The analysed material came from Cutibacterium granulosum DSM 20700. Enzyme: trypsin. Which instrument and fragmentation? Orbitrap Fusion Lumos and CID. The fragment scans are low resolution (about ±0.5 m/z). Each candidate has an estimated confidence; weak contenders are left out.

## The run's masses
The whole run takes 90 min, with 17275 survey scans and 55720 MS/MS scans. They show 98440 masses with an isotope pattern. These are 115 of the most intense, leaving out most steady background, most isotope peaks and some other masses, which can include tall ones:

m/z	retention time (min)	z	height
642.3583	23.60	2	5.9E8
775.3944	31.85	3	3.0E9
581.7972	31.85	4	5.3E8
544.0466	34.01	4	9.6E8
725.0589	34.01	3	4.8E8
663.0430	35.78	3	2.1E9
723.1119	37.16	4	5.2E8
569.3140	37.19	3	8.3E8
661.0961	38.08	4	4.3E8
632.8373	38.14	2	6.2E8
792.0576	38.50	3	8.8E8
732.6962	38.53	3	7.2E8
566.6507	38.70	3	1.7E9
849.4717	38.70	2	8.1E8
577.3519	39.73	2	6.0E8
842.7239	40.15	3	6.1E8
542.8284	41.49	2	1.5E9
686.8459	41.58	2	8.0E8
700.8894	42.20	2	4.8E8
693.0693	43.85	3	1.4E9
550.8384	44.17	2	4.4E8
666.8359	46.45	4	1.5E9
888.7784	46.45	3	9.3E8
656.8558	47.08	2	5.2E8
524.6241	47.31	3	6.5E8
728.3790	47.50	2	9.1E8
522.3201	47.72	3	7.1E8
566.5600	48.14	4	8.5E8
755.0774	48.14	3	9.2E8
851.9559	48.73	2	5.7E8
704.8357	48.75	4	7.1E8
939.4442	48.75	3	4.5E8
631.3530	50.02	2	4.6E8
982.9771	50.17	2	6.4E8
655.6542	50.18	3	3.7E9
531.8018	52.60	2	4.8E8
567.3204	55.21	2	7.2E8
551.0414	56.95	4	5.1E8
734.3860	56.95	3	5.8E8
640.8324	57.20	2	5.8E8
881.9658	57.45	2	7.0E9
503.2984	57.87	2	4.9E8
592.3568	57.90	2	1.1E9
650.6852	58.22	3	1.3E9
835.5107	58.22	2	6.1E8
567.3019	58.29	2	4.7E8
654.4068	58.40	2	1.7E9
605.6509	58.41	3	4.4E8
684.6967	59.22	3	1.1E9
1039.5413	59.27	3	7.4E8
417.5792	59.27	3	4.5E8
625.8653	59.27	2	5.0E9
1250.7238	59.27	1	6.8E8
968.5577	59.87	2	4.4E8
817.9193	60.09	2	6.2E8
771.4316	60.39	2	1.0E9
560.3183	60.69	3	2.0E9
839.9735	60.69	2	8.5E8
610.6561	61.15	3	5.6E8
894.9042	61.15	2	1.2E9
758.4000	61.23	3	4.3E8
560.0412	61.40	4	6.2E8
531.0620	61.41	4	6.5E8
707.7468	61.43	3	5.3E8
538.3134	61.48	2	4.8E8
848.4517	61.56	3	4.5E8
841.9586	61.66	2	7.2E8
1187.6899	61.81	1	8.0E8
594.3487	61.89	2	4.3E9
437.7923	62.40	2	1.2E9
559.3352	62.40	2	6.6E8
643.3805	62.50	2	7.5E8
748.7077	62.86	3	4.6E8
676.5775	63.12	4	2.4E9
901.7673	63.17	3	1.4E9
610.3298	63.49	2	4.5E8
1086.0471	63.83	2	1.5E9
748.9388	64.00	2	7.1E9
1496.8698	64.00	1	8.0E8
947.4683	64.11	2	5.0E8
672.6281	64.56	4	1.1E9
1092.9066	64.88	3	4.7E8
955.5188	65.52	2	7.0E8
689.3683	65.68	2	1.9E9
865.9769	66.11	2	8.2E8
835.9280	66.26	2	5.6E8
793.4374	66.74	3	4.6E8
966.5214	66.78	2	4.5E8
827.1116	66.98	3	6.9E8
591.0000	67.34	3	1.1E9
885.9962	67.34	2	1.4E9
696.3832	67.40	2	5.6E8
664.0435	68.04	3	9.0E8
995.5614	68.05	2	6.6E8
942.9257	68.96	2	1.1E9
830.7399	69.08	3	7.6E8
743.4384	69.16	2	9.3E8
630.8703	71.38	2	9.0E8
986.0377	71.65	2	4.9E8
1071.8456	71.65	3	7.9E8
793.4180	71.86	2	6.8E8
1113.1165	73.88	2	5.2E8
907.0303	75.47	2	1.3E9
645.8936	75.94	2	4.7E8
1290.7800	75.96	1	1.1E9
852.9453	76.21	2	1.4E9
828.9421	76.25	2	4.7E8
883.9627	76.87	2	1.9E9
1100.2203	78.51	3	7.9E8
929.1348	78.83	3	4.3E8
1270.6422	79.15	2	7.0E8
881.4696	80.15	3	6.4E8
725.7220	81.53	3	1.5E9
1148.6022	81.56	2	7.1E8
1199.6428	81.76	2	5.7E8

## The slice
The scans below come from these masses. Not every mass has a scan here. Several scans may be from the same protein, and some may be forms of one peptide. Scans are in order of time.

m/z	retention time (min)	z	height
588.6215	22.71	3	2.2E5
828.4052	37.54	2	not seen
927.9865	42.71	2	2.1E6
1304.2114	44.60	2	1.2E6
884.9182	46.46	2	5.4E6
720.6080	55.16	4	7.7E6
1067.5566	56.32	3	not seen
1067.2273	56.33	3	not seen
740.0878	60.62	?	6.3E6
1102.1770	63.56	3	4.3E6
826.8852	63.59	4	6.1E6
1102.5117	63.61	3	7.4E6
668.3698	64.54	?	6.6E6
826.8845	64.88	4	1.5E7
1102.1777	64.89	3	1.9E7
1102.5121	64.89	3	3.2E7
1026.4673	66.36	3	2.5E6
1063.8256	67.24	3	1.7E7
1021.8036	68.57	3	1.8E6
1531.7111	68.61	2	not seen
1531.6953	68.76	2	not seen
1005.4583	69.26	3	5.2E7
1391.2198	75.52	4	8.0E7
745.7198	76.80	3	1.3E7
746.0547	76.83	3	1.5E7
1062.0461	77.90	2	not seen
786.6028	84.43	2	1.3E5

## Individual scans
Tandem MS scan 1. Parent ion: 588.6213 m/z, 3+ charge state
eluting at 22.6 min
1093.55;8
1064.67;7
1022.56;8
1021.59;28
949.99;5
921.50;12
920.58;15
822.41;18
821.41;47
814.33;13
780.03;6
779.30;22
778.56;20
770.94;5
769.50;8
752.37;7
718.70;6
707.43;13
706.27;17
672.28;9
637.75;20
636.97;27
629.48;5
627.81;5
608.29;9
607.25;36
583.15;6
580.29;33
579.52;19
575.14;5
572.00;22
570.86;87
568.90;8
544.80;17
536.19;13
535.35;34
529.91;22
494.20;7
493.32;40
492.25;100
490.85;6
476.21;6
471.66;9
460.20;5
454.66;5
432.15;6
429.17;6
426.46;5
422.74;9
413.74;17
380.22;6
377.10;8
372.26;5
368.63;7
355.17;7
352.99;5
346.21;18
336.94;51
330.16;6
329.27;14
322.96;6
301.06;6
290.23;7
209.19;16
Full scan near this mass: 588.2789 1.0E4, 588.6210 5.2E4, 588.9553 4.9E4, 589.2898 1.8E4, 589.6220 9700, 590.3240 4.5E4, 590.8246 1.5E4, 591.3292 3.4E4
Marked peaks:
329.27,y3 +GPR
492.25,y4 +Y
607.25,y5 +D
821.41,y7 +DV
920.58,y8 +V
1021.59,y9 +T
778.56,y15^2
814.33,y16^2 +A
209.19,b2 +HA
535.35,b6
672.28,b7 +H
336.94,b7^2
372.26,b8^2 +A
422.74,b9^2 +T
529.91,b11^2 +VD
579.52,b12^2 +V
636.97,b13^2 +D
769.50,y15-18^2
413.74,b9-18^2
493.32,y4+i
536.19,b6+i
608.29,y5+i
822.41,y7+i
1022.56,y9+i
Candidates, best first:
  HAGPTAHATVDVDYGPR, probability 0.99

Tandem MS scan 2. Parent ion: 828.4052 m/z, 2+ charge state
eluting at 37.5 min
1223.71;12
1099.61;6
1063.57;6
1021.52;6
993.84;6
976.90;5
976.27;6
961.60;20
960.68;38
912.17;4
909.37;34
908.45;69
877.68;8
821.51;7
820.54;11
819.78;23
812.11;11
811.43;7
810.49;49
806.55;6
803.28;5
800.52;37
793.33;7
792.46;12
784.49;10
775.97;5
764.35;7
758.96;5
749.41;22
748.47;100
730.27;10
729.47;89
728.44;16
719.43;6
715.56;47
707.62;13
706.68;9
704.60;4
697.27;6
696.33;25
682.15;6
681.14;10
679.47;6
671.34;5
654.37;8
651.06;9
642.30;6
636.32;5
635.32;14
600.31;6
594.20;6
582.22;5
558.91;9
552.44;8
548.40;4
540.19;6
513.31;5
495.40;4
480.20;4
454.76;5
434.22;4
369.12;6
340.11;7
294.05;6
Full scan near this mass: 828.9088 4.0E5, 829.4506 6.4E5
Marked peaks:
434.22,y4
548.40,y5 +N
635.32,y6 +S
748.47,y7 +L
960.68,y9 +PD
558.91,y10^2 +R
715.56,y13^2 +IAE
340.11,b3 +[Gln->pyro-Glu]-QDI
540.19,b5 +AE
696.33,b6 +R
908.45,b8 +PD
1021.52,b9 +L
1099.61,y10-17
679.47,b6-17
636.32,y6+i
697.27,b6+i
749.41,y7+i
909.37,b8+i
961.60,y9+i
Candidates, best first:
  [Gln->pyro-Glu]-QDIAERPDLSNTTGR, probability 0.99

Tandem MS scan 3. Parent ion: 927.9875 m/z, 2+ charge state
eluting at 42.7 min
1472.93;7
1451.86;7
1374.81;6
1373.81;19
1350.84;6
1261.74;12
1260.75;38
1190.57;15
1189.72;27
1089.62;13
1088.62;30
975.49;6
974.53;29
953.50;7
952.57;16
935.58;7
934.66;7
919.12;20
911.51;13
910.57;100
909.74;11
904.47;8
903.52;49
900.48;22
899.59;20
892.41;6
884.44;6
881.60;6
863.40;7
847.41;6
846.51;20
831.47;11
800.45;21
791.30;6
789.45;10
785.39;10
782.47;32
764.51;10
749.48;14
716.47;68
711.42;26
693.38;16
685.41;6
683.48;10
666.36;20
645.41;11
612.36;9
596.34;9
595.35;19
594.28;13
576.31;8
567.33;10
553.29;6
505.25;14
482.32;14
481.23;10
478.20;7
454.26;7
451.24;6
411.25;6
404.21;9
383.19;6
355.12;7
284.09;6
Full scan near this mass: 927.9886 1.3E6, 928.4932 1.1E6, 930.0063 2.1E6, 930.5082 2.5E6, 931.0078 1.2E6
Marked peaks:
404.21,y4
505.25,y5 +T
789.45,y8 +GNL
846.51,y9 +G
903.52,y10 +G
974.53,y11 +A
1088.62,y12 +N
1189.72,y13 +T
1260.75,y14 +A
1373.81,y15 +I
1472.93,y16 +V
892.41,y19^2 +PDV
284.09,b3 +APD
383.19,b4 +V
482.32,b5 +V
595.35,b6 +I
666.36,b7 +A
881.60,b9 +TN
952.57,b10 +A
1350.84,b15
1451.86,b16 +T
749.48,b8-18
863.40,b9-18
934.66,b10-18
935.58,b10-17
355.12,a4
454.26,a5
567.33,a6
919.12,parent-18^2
596.34,b6+i
847.41,y9+i
904.47,y10+i
953.50,b10+i
975.49,y11+i
1089.62,y12+i
1190.57,y13+i
1261.74,y14+i
1374.81,y15+i
Candidates, best first:
  APDVVIATNAGGGNLTGTAR, probability 0.99

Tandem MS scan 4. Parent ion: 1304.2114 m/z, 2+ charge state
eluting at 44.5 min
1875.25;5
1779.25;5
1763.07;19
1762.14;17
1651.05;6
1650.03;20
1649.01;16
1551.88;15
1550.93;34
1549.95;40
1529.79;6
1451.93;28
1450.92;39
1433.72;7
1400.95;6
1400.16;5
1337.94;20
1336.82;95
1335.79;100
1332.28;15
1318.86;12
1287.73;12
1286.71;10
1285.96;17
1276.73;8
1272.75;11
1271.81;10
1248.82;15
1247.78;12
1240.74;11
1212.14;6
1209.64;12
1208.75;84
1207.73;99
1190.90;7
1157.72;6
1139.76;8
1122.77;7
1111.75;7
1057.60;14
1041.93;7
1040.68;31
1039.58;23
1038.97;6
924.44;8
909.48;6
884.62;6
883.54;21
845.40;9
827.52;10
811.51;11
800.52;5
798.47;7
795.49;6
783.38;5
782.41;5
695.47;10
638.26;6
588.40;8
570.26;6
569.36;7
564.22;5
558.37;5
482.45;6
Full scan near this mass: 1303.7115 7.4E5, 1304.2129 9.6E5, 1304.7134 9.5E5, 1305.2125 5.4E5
Marked peaks: none made
Candidates, best first: none found

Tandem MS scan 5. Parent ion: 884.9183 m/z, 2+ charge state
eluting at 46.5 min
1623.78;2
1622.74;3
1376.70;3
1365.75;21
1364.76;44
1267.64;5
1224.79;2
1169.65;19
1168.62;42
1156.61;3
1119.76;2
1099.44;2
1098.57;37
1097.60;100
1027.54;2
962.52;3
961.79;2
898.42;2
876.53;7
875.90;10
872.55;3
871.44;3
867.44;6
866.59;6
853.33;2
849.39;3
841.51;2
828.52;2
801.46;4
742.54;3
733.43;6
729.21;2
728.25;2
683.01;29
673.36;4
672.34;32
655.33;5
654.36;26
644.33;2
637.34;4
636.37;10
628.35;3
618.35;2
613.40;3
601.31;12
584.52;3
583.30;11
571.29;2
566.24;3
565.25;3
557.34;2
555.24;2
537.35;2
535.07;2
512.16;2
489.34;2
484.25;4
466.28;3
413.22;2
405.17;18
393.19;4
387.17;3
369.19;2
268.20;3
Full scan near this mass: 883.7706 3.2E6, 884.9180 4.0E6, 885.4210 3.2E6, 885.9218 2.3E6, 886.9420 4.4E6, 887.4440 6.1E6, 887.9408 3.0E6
Marked peaks:
393.19,y3 +FVK
613.40,y5 +GY
742.54,y6 +E
871.44,y7 +E
1097.60,y9 +PE
1168.62,y10 +A
1267.64,y11 +V
1364.76,y12 +P
683.01,y12^2
733.43,y13^2 +T
405.17,b4
601.31,b6 +PV
672.34,b7 +A
898.42,b9 +PE
1027.54,b10 +E
1156.61,b11 +E
1376.70,b13 +GY
1622.74,b15 +FV
853.33,y7-18
387.17,b4-18
484.25,b5-18
583.30,b6-18
654.36,b7-18
644.33,a7
875.90,parent-18^2
673.36,b7+i
1098.57,y9+i
1169.65,y10+i
1365.75,y12+i
1623.78,b15+i
Candidates, best first:
  STDTPVAPEEEGYFVK, probability 0.99

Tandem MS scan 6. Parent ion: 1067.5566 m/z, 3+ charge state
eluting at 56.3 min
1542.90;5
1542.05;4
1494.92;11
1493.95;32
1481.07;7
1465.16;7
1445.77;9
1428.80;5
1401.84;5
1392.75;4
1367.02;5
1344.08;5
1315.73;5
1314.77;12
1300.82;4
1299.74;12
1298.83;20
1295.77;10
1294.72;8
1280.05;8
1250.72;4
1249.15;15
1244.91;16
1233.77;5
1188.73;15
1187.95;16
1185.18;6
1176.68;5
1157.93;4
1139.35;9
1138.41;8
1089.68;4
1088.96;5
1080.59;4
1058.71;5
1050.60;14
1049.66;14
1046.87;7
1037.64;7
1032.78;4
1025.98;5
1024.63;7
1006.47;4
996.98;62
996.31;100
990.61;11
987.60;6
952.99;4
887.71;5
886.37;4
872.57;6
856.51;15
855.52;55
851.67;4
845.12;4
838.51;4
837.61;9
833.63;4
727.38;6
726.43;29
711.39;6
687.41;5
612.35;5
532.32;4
Marked peaks:
845.12,y16^2
1088.96,y20^2
726.43,y20^3
1187.95,y22^2 +VV
1244.91,y23^2 +I
1280.05,y24^2 +A
1401.84,y26^2 +DQ
1493.95,y28^2 +PS
996.31,y28^3
952.99,b18^2
1006.47,b10-18
Candidates, best first:
  TLPSDQAIVVQ[Deamidated]ETEYTGAGKHPLAQLSFAK, probability 0.65
  TLPSDQAIVVQETEYTGAGKHPLAQ[Deamidated]LSFAK, probability 0.15
Too few site-determining ions to place the modification firmly.

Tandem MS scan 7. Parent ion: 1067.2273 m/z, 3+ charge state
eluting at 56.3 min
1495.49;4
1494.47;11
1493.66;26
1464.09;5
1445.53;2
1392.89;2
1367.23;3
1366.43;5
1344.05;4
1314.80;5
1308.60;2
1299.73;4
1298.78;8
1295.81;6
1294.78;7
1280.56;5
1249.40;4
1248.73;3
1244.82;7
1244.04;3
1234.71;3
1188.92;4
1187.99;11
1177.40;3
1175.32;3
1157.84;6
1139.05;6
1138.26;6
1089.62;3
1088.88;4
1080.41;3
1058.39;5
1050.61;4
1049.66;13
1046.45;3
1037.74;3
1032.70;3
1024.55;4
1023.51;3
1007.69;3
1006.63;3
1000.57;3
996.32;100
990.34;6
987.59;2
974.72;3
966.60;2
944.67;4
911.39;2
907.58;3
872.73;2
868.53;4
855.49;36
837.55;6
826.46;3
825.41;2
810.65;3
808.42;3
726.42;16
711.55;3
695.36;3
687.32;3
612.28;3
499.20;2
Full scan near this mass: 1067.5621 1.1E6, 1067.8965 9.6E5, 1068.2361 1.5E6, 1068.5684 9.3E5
Marked peaks:
726.42,y20^3
1138.26,y21^2 +V
1187.99,y22^2 +V
996.32,y28^3
826.46,b8
695.36,b7-18
808.42,b8-18
1006.63,b10-18
1493.66,b14-18 or y28^2
1007.69,b10-18+i
Candidates, best first:
  TLPSDQAIVVQETEYTGAGKHPLAQLSFAK, probability 0.60

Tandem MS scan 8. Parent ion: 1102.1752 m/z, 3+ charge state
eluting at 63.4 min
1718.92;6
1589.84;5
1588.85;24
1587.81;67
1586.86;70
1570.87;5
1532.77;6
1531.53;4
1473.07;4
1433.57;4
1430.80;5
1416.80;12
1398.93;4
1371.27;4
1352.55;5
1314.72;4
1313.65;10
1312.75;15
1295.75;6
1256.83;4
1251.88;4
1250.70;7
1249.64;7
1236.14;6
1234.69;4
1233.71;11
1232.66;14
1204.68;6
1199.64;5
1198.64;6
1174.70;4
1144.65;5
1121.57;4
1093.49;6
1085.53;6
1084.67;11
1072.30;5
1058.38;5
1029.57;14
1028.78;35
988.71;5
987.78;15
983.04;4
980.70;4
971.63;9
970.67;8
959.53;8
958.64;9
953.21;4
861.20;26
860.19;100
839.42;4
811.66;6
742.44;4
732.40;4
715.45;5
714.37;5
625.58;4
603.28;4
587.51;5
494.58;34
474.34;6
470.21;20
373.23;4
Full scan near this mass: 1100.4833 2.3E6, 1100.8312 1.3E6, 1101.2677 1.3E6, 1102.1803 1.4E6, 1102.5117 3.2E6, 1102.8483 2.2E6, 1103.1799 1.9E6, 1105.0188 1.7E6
Marked peaks:
474.34,y3 +WLR
603.28,y4 +E
958.64,y7 +NIQ
1144.65,y9 +GE
1312.75,y11 +PA
1586.86,y14 +GGC[Carbamidomethyl]
1028.78,y18^2
1531.53,y26^2
987.78,b8
494.58,b8^2
1249.64,b10 +MM
625.58,b10^2
1718.92,b14
860.19,b14^2
1198.64,y10-17
1295.75,y11-17
742.44,b6-17
970.67,b8-17
1232.66,b10-17
988.71,b8+i
1199.64,y10-17+i
1233.71,b10-17+i
1250.70,b10+i
1313.65,y11+i
1587.81,y14+i
Candidates, best first:
  SRRPVYLDMMPPC[Carbamidomethyl]N[Deamidated]GGC[Carbamidomethyl]PAGENIQEWLR, probability 0.85

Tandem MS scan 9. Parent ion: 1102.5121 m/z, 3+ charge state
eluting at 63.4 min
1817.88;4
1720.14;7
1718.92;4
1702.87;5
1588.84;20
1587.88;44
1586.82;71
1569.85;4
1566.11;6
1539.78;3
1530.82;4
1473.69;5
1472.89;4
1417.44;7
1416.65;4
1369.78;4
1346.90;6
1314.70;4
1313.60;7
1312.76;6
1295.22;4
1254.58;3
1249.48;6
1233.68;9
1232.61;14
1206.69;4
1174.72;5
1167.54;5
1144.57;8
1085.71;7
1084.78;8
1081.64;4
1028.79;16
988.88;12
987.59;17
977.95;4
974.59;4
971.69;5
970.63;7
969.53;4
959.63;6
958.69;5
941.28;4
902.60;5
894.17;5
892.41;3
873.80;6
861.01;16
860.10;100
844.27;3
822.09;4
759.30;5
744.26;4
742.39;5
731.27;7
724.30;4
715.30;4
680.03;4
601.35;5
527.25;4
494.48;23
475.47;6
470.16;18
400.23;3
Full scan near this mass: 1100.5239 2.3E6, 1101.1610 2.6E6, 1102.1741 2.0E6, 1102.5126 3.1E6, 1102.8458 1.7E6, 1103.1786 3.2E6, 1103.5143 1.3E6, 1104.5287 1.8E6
Marked peaks:
958.69,y7
1144.57,y9 +GE
1312.76,y11 +PA
1472.89,y12 +C[Carbamidomethyl]
1586.82,y14 +GG
1028.79,y18^2
400.23,b3 +SRR
759.30,b6 +PVY
987.59,b8 +LD
494.48,b8^2
1249.48,b10 +MM
1718.92,b14
860.10,b14^2
742.39,b6-17
969.53,b8-18
970.63,b8-17
1232.61,b10-17
988.88,b17-17^2
959.63,a8
971.69,b8-17+i
1233.68,b10-17+i
1587.88,y14+i
Candidates, best first:
  SRRPVYLDMMPPC[Carbamidomethyl]N[Deamidated]GGC[Carbamidomethyl]PAGENIQEWLR with an M+1 precursor, probability 0.70
  SRRPVYLDMMPPC[Carbamidomethyl]N[Deamidated]GGC[Carbamidomethyl]PAGEN[Deamidated]IQEWLR, probability 0.15
The extra dalton could be deamidation or an isotope peak.

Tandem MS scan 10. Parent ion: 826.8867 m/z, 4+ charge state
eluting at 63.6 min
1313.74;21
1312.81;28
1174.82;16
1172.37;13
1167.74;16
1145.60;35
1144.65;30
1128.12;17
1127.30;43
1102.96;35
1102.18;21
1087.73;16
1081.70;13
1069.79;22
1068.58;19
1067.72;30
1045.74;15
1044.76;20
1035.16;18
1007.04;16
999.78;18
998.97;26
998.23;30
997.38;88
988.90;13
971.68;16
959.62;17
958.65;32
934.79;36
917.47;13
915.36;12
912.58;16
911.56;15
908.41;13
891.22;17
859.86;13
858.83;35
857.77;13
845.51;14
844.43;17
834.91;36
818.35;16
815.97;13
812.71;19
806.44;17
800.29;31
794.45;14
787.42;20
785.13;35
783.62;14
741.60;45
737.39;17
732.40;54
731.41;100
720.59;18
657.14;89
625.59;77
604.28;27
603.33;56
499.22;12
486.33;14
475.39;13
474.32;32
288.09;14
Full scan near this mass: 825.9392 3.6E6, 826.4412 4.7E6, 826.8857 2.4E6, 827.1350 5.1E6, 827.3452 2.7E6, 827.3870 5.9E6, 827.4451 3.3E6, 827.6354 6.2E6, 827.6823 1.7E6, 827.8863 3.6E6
Same neutral mass as scan 8, in a different charge state and at about the same time. Recurring here: that scan's b10^2, y3, y4, y7, y9 and y11.
Marked peaks:
474.32,y3 +WLR
603.33,y4 +E
731.41,y5 +Q
844.43,y6 +I
958.65,y7 +N
1087.73,y8 +E
1144.65,y9 +G
1312.81,y11 +PA
657.14,y11^2
625.59,b10^2
997.38,b17^2
858.83,b23^3
475.39,y3+i
604.28,y4+i
732.40,y5+i
1313.74,y11+i
Candidates, best first:
  SRRPVYLDMMPPC[Carbamidomethyl]N[Deamidated]GGC[Carbamidomethyl]PAGENIQEWLR, probability 0.50
  SRRPVYLDMMPPC[Carbamidomethyl]NGGC[Carbamidomethyl]PAGEN[Deamidated]IQEWLR, probability 0.15
  SRRPVYLDMMPPC[Carbamidomethyl]NGGC[Carbamidomethyl]PAGENIQ[Deamidated]EWLR, probability 0.10
  SR[Deamidated]RPVYLDMMPPC[Carbamidomethyl]NGGC[Carbamidomethyl]PAGENIQEWLR, probability 0.05
Too few site-determining ions to place the modification firmly.

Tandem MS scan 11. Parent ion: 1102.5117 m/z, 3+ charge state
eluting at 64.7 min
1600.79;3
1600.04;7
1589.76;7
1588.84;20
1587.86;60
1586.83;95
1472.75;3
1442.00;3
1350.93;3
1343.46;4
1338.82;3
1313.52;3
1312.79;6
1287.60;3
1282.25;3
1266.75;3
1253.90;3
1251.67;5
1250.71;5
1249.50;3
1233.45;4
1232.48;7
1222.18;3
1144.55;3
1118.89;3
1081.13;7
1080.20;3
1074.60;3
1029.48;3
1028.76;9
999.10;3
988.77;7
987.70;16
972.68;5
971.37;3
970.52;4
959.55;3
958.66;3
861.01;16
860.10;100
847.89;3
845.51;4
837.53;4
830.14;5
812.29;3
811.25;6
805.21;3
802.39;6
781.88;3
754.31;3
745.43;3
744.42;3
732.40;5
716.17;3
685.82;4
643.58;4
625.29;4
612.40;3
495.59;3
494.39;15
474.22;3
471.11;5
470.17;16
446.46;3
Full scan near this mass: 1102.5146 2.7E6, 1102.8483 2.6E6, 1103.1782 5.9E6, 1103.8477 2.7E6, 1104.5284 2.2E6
Marked peaks:
958.66,y7
1144.55,y9 +GE
1312.79,y11 +PA
1472.75,y12 +C[Carbamidomethyl]
1586.83,y14 +GG
1028.76,y18^2
987.70,b8
494.39,b8^2
860.10,b14^2
1081.13,b19^2
988.77,b8+i
1587.86,y14+i
Candidates, best first:
  SRRPVYLDMMPPC[Carbamidomethyl]N[Deamidated]GGC[Carbamidomethyl]PAGENIQEWLR with an M+1 precursor, probability 0.85

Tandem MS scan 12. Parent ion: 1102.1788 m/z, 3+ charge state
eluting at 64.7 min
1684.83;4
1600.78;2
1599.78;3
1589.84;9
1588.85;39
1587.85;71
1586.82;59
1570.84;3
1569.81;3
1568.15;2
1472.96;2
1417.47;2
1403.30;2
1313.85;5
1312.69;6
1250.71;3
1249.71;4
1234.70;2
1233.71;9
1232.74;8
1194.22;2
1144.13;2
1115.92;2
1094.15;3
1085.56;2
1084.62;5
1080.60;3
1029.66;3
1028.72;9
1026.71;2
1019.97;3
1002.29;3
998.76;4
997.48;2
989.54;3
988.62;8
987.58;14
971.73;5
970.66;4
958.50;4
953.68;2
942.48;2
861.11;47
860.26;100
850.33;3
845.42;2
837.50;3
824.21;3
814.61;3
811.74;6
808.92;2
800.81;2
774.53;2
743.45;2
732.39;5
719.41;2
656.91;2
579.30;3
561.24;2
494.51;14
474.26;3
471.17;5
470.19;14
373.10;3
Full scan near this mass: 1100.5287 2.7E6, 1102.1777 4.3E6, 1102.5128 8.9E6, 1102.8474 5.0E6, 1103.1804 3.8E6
The same precursor as scan 8. The peaks in common include scan 8's b8^2, b10, b14^2, y3, y7, y11, y14 and y18^2.
Marked peaks:
474.26,y3 +WLR
958.50,y7
1312.69,y11
656.91,y11^2
1586.82,y14 +GGC[Carbamidomethyl]
1028.72,y18^2
1094.15,y19^2 +M
987.58,b8
494.51,b8^2
1249.71,b10 +MM
860.26,b14^2
579.30,b5-17
1232.74,b10-17
988.62,b8+i
1250.71,b10+i
1313.85,y11+i
1587.85,y14+i
Candidates, best first:
  SRRPVYLDMMPPC[Carbamidomethyl]N[Deamidated]GGC[Carbamidomethyl]PAGENIQEWLR, probability 0.80

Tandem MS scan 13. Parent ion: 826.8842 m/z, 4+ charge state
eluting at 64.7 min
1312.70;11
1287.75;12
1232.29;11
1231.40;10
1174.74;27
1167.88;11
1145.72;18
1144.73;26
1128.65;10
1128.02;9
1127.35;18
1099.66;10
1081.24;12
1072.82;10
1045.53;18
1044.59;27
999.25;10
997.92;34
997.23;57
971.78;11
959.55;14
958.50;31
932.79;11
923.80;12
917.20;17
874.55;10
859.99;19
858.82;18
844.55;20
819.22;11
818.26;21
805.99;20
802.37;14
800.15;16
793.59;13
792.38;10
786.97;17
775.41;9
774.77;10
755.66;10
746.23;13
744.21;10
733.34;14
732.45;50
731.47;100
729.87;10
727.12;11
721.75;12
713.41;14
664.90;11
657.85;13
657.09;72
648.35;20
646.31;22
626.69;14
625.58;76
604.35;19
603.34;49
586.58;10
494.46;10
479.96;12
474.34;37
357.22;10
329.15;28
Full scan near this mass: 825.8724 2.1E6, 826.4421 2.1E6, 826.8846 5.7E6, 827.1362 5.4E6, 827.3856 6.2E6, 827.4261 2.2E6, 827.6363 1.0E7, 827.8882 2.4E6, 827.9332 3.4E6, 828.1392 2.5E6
The same neutral mass as scan 8, at another charge. The peaks in common include that scan's b8^2, b10^2, b14^2, y3, y4, y7, y9 and y11.
Marked peaks:
474.34,y3 +WLR
603.34,y4 +E
731.47,y5 +Q
844.55,y6 +I
958.50,y7 +N
479.96,y7^2
1144.73,y9 +GE
1312.70,y11 +PA
657.09,y11^2
494.46,b8^2
625.58,b10^2 +MM
859.99,b14^2
917.20,b16^2 +GG
997.23,b17^2 +C[Carbamidomethyl]
1081.24,b19^2 +PA
1231.40,b22^2 +GEN
1287.75,b23^2 +I
713.41,y5-18
604.35,y4+i
732.45,y5+i
959.55,y7+i
1145.72,y9+i
Candidates, best first:
  SRRPVYLDMMPPC[Carbamidomethyl]N[Deamidated]GGC[Carbamidomethyl]PAGENIQEWLR, probability 0.95

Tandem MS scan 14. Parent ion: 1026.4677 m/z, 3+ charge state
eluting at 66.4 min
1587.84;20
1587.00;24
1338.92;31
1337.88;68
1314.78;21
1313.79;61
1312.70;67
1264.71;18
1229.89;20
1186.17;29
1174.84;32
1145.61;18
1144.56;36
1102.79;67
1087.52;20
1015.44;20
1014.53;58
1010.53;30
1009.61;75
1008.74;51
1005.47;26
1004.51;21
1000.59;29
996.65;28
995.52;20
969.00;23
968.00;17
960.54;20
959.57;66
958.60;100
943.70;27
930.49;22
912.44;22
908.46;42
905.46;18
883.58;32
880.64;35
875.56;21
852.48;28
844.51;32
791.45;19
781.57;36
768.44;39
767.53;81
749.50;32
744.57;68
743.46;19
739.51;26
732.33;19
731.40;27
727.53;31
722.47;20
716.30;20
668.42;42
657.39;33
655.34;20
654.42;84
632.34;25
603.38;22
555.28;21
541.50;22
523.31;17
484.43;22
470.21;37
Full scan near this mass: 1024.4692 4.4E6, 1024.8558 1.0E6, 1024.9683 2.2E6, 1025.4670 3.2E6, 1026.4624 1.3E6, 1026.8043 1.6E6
Relative to scan 8, this peptide measures about 227.12 Da lighter. Recurring here: that scan's y4, y7, y9, y11 and y14.
Marked peaks:
603.38,y4
731.40,y5 +Q
844.51,y6 +I
958.60,y7 +N
1087.52,y8 +E
1144.56,y9 +G
1312.70,y11 +PA
1587.00,y14 +GGC[Carbamidomethyl]
744.57,b6
875.56,b7 +M
883.58,b15^2
1004.51,b8-18
1005.47,b8-17
959.57,y7+i
1145.61,y9+i
1313.79,y11+i
1587.84,y14+i
Candidates, best first:
  RPVYLDMM[Oxidation]PPC[Carbamidomethyl]N[Deamidated]GGC[Carbamidomethyl]PAGENIQEWLR, probability 0.60
  RPVYLDMM[Oxidation]PPC[Carbamidomethyl]NGGC[Carbamidomethyl]PAGENIQEWLR with an M+1 precursor, probability 0.20
  RPVYLDM[Oxidation]MPPC[Carbamidomethyl]NGGC[Carbamidomethyl]PAGENIQEWLR with an M+1 precursor, probability 0.05

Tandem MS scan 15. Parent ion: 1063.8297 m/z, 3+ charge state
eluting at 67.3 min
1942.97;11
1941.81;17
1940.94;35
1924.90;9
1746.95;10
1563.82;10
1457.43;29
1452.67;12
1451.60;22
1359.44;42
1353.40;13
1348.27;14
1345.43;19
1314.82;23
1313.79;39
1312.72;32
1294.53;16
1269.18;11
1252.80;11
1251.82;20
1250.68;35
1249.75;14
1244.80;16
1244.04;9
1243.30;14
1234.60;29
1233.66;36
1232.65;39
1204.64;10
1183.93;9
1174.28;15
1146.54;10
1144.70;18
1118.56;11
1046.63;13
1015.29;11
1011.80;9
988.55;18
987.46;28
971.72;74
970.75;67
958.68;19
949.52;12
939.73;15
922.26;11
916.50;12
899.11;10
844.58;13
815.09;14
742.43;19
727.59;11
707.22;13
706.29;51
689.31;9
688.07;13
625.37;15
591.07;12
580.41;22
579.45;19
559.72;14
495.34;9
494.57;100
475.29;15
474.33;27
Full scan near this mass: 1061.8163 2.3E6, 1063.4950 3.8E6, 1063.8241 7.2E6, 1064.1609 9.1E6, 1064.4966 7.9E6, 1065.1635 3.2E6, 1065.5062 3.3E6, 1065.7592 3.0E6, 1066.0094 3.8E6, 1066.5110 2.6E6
Compared with scan 8, the neutral mass is about 115.04 Da lighter. Shared peaks include that scan's b8^2, b10, b10^2, y3, y7, y9 and y11.
Marked peaks:
474.33,y3 +WLR
958.68,y7
1144.70,y9 +GE
1312.72,y11 +PA
1746.95,y16
1940.94,y18 +PP
970.75,y18^2
494.57,b8^2
1118.56,b9 +M
1249.75,b10 +M
625.37,b10^2
939.73,b17^2
1451.60,b26^2
579.45,b5-17
742.43,b6-17
1232.65,b10-17
844.58,y6 or a7
1233.66,b10-17+i
1941.81,y18+i
Candidates, best first:
  SRRPVYLDMMPPCNGGCPAGENIQEWLR, probability 0.90

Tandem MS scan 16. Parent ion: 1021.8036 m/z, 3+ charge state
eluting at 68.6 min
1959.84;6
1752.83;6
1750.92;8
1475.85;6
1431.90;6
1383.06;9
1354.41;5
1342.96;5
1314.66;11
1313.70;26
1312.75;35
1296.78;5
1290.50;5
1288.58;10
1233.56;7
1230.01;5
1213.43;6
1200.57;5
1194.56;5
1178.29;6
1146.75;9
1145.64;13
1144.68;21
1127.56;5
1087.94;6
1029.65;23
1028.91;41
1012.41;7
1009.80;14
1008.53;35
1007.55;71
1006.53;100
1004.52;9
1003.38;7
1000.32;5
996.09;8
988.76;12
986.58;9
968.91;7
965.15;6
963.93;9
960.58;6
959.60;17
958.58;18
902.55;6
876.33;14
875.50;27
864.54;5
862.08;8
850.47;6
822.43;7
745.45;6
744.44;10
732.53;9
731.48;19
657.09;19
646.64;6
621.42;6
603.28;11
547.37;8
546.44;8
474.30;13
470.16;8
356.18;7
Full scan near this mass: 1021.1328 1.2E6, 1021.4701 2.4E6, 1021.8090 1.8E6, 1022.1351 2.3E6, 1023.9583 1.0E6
Marked peaks:
474.30,y3 +WLR
603.28,y4 +E
731.48,y5 +Q
958.58,y7 +NI
1144.68,y9 +GE
1312.75,y11 +PA
657.09,y11^2
1028.91,y18^2
744.44,b6
875.50,b7 +M
1006.53,b8 +M
1200.57,b10 +PP
1475.85,b12 +C[Carbamidomethyl]N[Deamidated]
1230.01,b22^2
1127.56,y9-17
732.53,y5+i
745.45,b6+i
876.33,b7+i
1007.55,b8+i
1145.64,y9+i
1313.70,y11+i
Candidates, best first:
  RPVYLDMMPPC[Carbamidomethyl]N[Deamidated]GGC[Carbamidomethyl]PAGENIQEWLR with an M+2 precursor, probability 0.85

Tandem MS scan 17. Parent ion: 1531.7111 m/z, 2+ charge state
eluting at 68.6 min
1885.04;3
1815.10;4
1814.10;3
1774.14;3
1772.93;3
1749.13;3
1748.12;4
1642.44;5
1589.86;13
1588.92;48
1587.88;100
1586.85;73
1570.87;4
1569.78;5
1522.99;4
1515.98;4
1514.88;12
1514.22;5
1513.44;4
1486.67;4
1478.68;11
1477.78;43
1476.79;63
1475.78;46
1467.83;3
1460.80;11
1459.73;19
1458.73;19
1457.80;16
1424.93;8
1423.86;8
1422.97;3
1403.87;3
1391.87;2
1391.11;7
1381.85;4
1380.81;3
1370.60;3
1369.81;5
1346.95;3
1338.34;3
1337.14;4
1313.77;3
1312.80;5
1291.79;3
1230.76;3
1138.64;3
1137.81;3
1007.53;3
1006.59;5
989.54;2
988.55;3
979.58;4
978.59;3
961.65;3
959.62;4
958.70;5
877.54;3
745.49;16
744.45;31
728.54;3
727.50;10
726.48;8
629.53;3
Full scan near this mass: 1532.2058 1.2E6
Marked peaks:
958.70,y7
1312.80,y11
1586.85,y14 +GGC[Carbamidomethyl]
629.53,b5
744.45,b6 +D
1006.59,b8 +MM
1475.78,b12
1569.78,y14-17
726.48,b6-18
727.50,b6-17
988.55,b8-18
1457.80,b12-18
1458.73,b12-17
1514.88,b13-18
978.59,a8
728.54,b6-17+i
745.49,b6+i
1007.53,b8+i
1313.77,y11+i
1459.73,b12-17+i
1515.98,b13-18+i
1570.87,y14-17+i
Candidates, best first:
  RPVYLDMMPPC[Carbamidomethyl]N[Deamidated]GGC[Carbamidomethyl]PAGENIQEWLR with an M+1 precursor, probability 0.70
  RPVYLDMMPPC[Carbamidomethyl]NGGC[Carbamidomethyl]PAGENIQEWLR with an M+2 precursor, probability 0.10
The extra dalton could be deamidation or an isotope peak.

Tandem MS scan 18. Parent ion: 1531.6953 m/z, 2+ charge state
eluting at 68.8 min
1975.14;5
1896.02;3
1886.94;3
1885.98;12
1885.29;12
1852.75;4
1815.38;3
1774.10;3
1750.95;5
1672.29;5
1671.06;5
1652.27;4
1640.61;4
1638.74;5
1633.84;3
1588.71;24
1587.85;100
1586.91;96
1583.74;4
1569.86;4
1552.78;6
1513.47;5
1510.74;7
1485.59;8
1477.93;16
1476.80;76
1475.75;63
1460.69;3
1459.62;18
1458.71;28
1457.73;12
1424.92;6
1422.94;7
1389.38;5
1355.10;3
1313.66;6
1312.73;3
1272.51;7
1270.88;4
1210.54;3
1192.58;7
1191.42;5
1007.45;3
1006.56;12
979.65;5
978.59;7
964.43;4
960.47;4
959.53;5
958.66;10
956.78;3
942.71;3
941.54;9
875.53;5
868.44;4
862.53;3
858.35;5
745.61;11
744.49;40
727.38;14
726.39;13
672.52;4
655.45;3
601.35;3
Marked peaks:
958.66,y7
1312.73,y11
1586.91,y14 +GGC[Carbamidomethyl]
1355.10,y23^2
744.49,b6
875.53,b7 +M
1006.56,b8 +M
1475.75,b12
941.54,y7-17
1569.86,y14-17
726.39,b6-18
727.38,b6-17
1457.73,b12-18
1458.71,b12-17
978.59,a8
745.61,b6+i
942.71,y7-17+i
959.53,y7+i
1007.45,b8+i
1459.62,b12-17+i
1587.85,y14+i
Candidates, best first:
  RPVYLDMMPPC[Carbamidomethyl]N[Deamidated]GGC[Carbamidomethyl]PAGENIQEWLR with an M+1 precursor, probability 0.80

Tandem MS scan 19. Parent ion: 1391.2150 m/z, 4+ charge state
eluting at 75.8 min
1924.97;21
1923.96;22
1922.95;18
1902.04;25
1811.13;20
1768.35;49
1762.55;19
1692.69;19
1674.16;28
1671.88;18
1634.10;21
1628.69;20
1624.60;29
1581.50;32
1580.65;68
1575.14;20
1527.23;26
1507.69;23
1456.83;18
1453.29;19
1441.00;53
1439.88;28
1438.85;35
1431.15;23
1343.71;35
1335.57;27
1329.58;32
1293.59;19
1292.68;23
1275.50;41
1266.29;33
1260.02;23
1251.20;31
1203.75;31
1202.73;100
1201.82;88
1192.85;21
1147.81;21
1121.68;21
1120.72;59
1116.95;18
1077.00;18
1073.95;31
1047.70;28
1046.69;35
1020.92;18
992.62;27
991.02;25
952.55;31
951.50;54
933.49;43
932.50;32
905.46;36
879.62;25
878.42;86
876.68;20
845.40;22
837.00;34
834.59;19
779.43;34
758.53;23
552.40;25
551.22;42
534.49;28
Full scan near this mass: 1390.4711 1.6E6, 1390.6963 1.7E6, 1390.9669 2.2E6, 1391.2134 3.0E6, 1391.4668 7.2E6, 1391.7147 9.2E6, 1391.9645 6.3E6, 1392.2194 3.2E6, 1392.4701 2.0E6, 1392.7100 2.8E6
Marked peaks: none made
Candidates, best first: no peptide assigned

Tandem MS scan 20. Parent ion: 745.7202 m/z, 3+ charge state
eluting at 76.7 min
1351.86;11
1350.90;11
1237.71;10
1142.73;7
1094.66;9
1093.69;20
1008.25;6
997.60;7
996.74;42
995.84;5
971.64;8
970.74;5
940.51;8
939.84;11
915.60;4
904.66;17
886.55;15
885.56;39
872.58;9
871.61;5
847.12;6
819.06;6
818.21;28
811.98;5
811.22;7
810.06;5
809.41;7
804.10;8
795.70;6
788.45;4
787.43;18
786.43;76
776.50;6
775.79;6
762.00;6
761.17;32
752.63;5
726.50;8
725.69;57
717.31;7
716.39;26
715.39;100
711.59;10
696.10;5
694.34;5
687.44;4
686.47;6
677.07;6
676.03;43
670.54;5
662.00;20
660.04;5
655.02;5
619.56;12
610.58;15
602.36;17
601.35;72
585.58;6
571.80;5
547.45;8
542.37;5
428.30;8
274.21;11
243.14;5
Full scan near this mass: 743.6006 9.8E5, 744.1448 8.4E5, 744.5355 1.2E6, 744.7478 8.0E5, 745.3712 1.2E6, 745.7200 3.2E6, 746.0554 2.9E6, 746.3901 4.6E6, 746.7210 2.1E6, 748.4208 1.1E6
Marked peaks:
274.21,y2 +VR
601.35,y5 +PDD
715.39,y6 +N
786.43,y7 +A
885.56,y8 +V
1142.73,y11 +SGI
571.80,y11^2
811.22,y15^2
1093.69,b10
547.45,b10^2
1237.71,b12 +SG
619.56,b12^2
1350.90,b13 +I
676.03,b13^2
725.69,b14^2 +V
761.17,b15^2 +A
818.21,b16^2 +N
610.58,b12-18^2
602.36,y5+i
716.39,y6+i
787.43,y7+i
886.55,y8+i
1094.66,b10+i
1351.86,b13+i
Candidates, best first:
  MLADALEHLVSGIVANPDDVR, probability 0.90

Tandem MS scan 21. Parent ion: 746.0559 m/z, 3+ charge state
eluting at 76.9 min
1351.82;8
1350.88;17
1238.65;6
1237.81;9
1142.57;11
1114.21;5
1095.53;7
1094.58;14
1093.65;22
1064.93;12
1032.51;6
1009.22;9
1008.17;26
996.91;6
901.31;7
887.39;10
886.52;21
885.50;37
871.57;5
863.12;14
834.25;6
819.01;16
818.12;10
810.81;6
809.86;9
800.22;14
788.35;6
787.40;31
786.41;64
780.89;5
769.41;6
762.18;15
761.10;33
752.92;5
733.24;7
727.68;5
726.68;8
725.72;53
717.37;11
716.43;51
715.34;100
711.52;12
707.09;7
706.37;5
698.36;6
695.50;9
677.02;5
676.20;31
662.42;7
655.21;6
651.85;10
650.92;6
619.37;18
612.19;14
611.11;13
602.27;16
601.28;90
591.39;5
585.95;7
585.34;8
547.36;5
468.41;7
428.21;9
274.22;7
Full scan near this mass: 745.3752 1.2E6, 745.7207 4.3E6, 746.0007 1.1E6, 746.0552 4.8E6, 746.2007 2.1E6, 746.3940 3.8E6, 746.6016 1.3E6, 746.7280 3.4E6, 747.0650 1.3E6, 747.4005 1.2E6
Marked peaks:
274.22,y2 +VR
601.28,y5 +PDD
715.34,y6 +N
786.41,y7 +A
885.50,y8 +V
1142.57,y11 +SGI
1093.65,b10
547.36,b10^2
1237.81,b12 +SG
619.37,b12^2
1350.88,b13 +I
676.20,b13^2
725.72,b14^2 +V
761.10,b15^2 +A
818.12,b16^2 +N
698.36,y6-17
769.41,y7-17
602.27,y5+i
716.43,y6+i
787.40,y7+i
886.52,y8+i
1094.58,b10+i
1238.65,b12+i
1351.82,b13+i
Candidates, best first:
  MLADALEHLVSGIVANPDDVR with an M+1 precursor, probability 0.90

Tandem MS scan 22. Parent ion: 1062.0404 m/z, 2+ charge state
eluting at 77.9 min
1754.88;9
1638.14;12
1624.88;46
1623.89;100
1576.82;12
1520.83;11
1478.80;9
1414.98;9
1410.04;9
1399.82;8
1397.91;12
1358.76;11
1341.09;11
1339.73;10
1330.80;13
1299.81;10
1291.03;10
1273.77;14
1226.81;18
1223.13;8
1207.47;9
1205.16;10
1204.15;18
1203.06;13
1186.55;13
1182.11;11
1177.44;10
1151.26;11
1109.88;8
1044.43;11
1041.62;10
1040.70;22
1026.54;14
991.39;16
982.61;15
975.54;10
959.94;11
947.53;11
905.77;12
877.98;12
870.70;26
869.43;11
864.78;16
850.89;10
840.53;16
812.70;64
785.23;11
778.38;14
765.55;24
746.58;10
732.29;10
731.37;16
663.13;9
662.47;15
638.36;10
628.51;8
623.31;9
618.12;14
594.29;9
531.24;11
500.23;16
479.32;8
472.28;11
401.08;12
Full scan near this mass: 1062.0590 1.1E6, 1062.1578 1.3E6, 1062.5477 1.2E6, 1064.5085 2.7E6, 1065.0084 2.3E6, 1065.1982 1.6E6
Marked peaks:
864.78,y8
1397.91,y13
1623.89,y15 +PE
812.70,y15^2
1754.88,y16 +M
877.98,y16^2
500.23,b5
1358.76,b13
472.28,a5 or y4-18
765.55,y7 or b8-18
1624.88,y15+i
Candidates, best first:
  VGLVMPEGPYDTVAGFLMAR, probability 0.90

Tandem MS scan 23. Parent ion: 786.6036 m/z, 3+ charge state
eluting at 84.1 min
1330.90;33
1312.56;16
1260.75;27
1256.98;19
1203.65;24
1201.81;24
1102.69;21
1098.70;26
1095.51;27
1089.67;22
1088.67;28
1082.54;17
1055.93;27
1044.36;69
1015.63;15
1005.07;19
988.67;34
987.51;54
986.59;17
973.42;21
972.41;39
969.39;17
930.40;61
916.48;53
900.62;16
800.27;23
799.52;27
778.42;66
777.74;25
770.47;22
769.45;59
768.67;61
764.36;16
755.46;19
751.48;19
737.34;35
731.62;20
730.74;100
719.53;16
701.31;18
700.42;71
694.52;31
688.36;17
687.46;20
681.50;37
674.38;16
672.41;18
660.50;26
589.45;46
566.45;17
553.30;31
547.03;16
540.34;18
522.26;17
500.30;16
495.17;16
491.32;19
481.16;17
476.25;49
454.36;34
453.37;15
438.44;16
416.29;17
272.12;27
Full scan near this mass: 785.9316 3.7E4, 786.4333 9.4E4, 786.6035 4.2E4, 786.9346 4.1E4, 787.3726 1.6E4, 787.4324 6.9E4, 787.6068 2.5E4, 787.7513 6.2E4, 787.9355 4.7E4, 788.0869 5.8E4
Marked peaks: none made
Candidates, best first: unknown

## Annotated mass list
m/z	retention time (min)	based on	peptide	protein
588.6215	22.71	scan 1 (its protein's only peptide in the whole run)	HAGPTAHATVDVDYGPR	histidine kinase (U1FDP2) (rests on one peptide)
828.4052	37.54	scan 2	[Gln->pyro-Glu]-QDIAERPDLSNTTGR	dihydrouracil dehydrogenase (NAD(+)) (U1GK06)
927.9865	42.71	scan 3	APDVVIATNAGGGNLTGTAR	2-amino-4-ketopentanoate thiolase (A0A9X5LUX6)
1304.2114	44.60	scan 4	unknown	-
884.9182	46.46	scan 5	STDTPVAPEEEGYFVK	dihydrouracil dehydrogenase (NAD(+)) (U1GK06)
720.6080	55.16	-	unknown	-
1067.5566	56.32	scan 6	TLPSDQAIVVQ[Deamidated]ETEYTGAGKHPLAQLSFAK (uncertain)	2-amino-4-ketopentanoate thiolase (A0A9X5LUX6), if the peptide is right
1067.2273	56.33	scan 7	TLPSDQAIVVQETEYTGAGKHPLAQLSFAK (uncertain)	2-amino-4-ketopentanoate thiolase (A0A9X5LUX6), if the peptide is right
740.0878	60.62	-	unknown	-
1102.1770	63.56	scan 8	SRRPVYLDMMPPC[Carbamidomethyl]N[Deamidated]GGC[Carbamidomethyl]PAGENIQEWLR	dihydrouracil dehydrogenase (NAD(+)) (U1GK06)
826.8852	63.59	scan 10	SRRPVYLDMMPPC[Carbamidomethyl]N[Deamidated]GGC[Carbamidomethyl]PAGENIQEWLR (uncertain)	dihydrouracil dehydrogenase (NAD(+)) (U1GK06), if the peptide is right
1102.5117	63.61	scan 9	SRRPVYLDMMPPC[Carbamidomethyl]N[Deamidated]GGC[Carbamidomethyl]PAGENIQEWLR with an M+1 precursor (uncertain)	dihydrouracil dehydrogenase (NAD(+)) (U1GK06)
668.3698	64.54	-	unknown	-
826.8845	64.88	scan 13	SRRPVYLDMMPPC[Carbamidomethyl]N[Deamidated]GGC[Carbamidomethyl]PAGENIQEWLR	dihydrouracil dehydrogenase (NAD(+)) (U1GK06)
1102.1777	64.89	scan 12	SRRPVYLDMMPPC[Carbamidomethyl]N[Deamidated]GGC[Carbamidomethyl]PAGENIQEWLR (uncertain)	dihydrouracil dehydrogenase (NAD(+)) (U1GK06), if the peptide is right
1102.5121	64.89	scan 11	SRRPVYLDMMPPC[Carbamidomethyl]N[Deamidated]GGC[Carbamidomethyl]PAGENIQEWLR with an M+1 precursor	dihydrouracil dehydrogenase (NAD(+)) (U1GK06)
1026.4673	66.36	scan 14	RPVYLDMM[Oxidation]PPC[Carbamidomethyl]N[Deamidated]GGC[Carbamidomethyl]PAGENIQEWLR (modification uncertain)	dihydrouracil dehydrogenase (NAD(+)) (U1GK06)
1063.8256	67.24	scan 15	SRRPVYLDMMPPCNGGCPAGENIQEWLR	dihydrouracil dehydrogenase (NAD(+)) (U1GK06)
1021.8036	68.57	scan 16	RPVYLDMMPPC[Carbamidomethyl]N[Deamidated]GGC[Carbamidomethyl]PAGENIQEWLR with an M+2 precursor	dihydrouracil dehydrogenase (NAD(+)) (U1GK06)
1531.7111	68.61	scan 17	RPVYLDMMPPC[Carbamidomethyl]N[Deamidated]GGC[Carbamidomethyl]PAGENIQEWLR with an M+1 precursor (uncertain)	dihydrouracil dehydrogenase (NAD(+)) (U1GK06)
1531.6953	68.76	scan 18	RPVYLDMMPPC[Carbamidomethyl]N[Deamidated]GGC[Carbamidomethyl]PAGENIQEWLR with an M+1 precursor (uncertain)	dihydrouracil dehydrogenase (NAD(+)) (U1GK06), if the peptide is right
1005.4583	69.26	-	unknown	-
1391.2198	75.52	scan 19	unknown	-
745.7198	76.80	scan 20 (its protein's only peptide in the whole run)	MLADALEHLVSGIVANPDDVR	khpA (rests on one peptide)
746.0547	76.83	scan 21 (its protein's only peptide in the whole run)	MLADALEHLVSGIVANPDDVR with an M+1 precursor	khpA (rests on one peptide)
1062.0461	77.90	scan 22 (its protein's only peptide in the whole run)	VGLVMPEGPYDTVAGFLMAR	CBS domain-containing protein (U1F7H6) (rests on one peptide)
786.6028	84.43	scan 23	unknown	-

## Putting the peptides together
- Scans 2, 5, 8, 9, 11, 13, 14, 15, 16 and 17: 4 peptides of dihydrouracil dehydrogenase (NAD(+)) (H641_03827, U1GK06). These scans cover residues 2-17, 20-34 and 40-67 of its 594 residues. Scans 10, 12 and 18 may belong here too.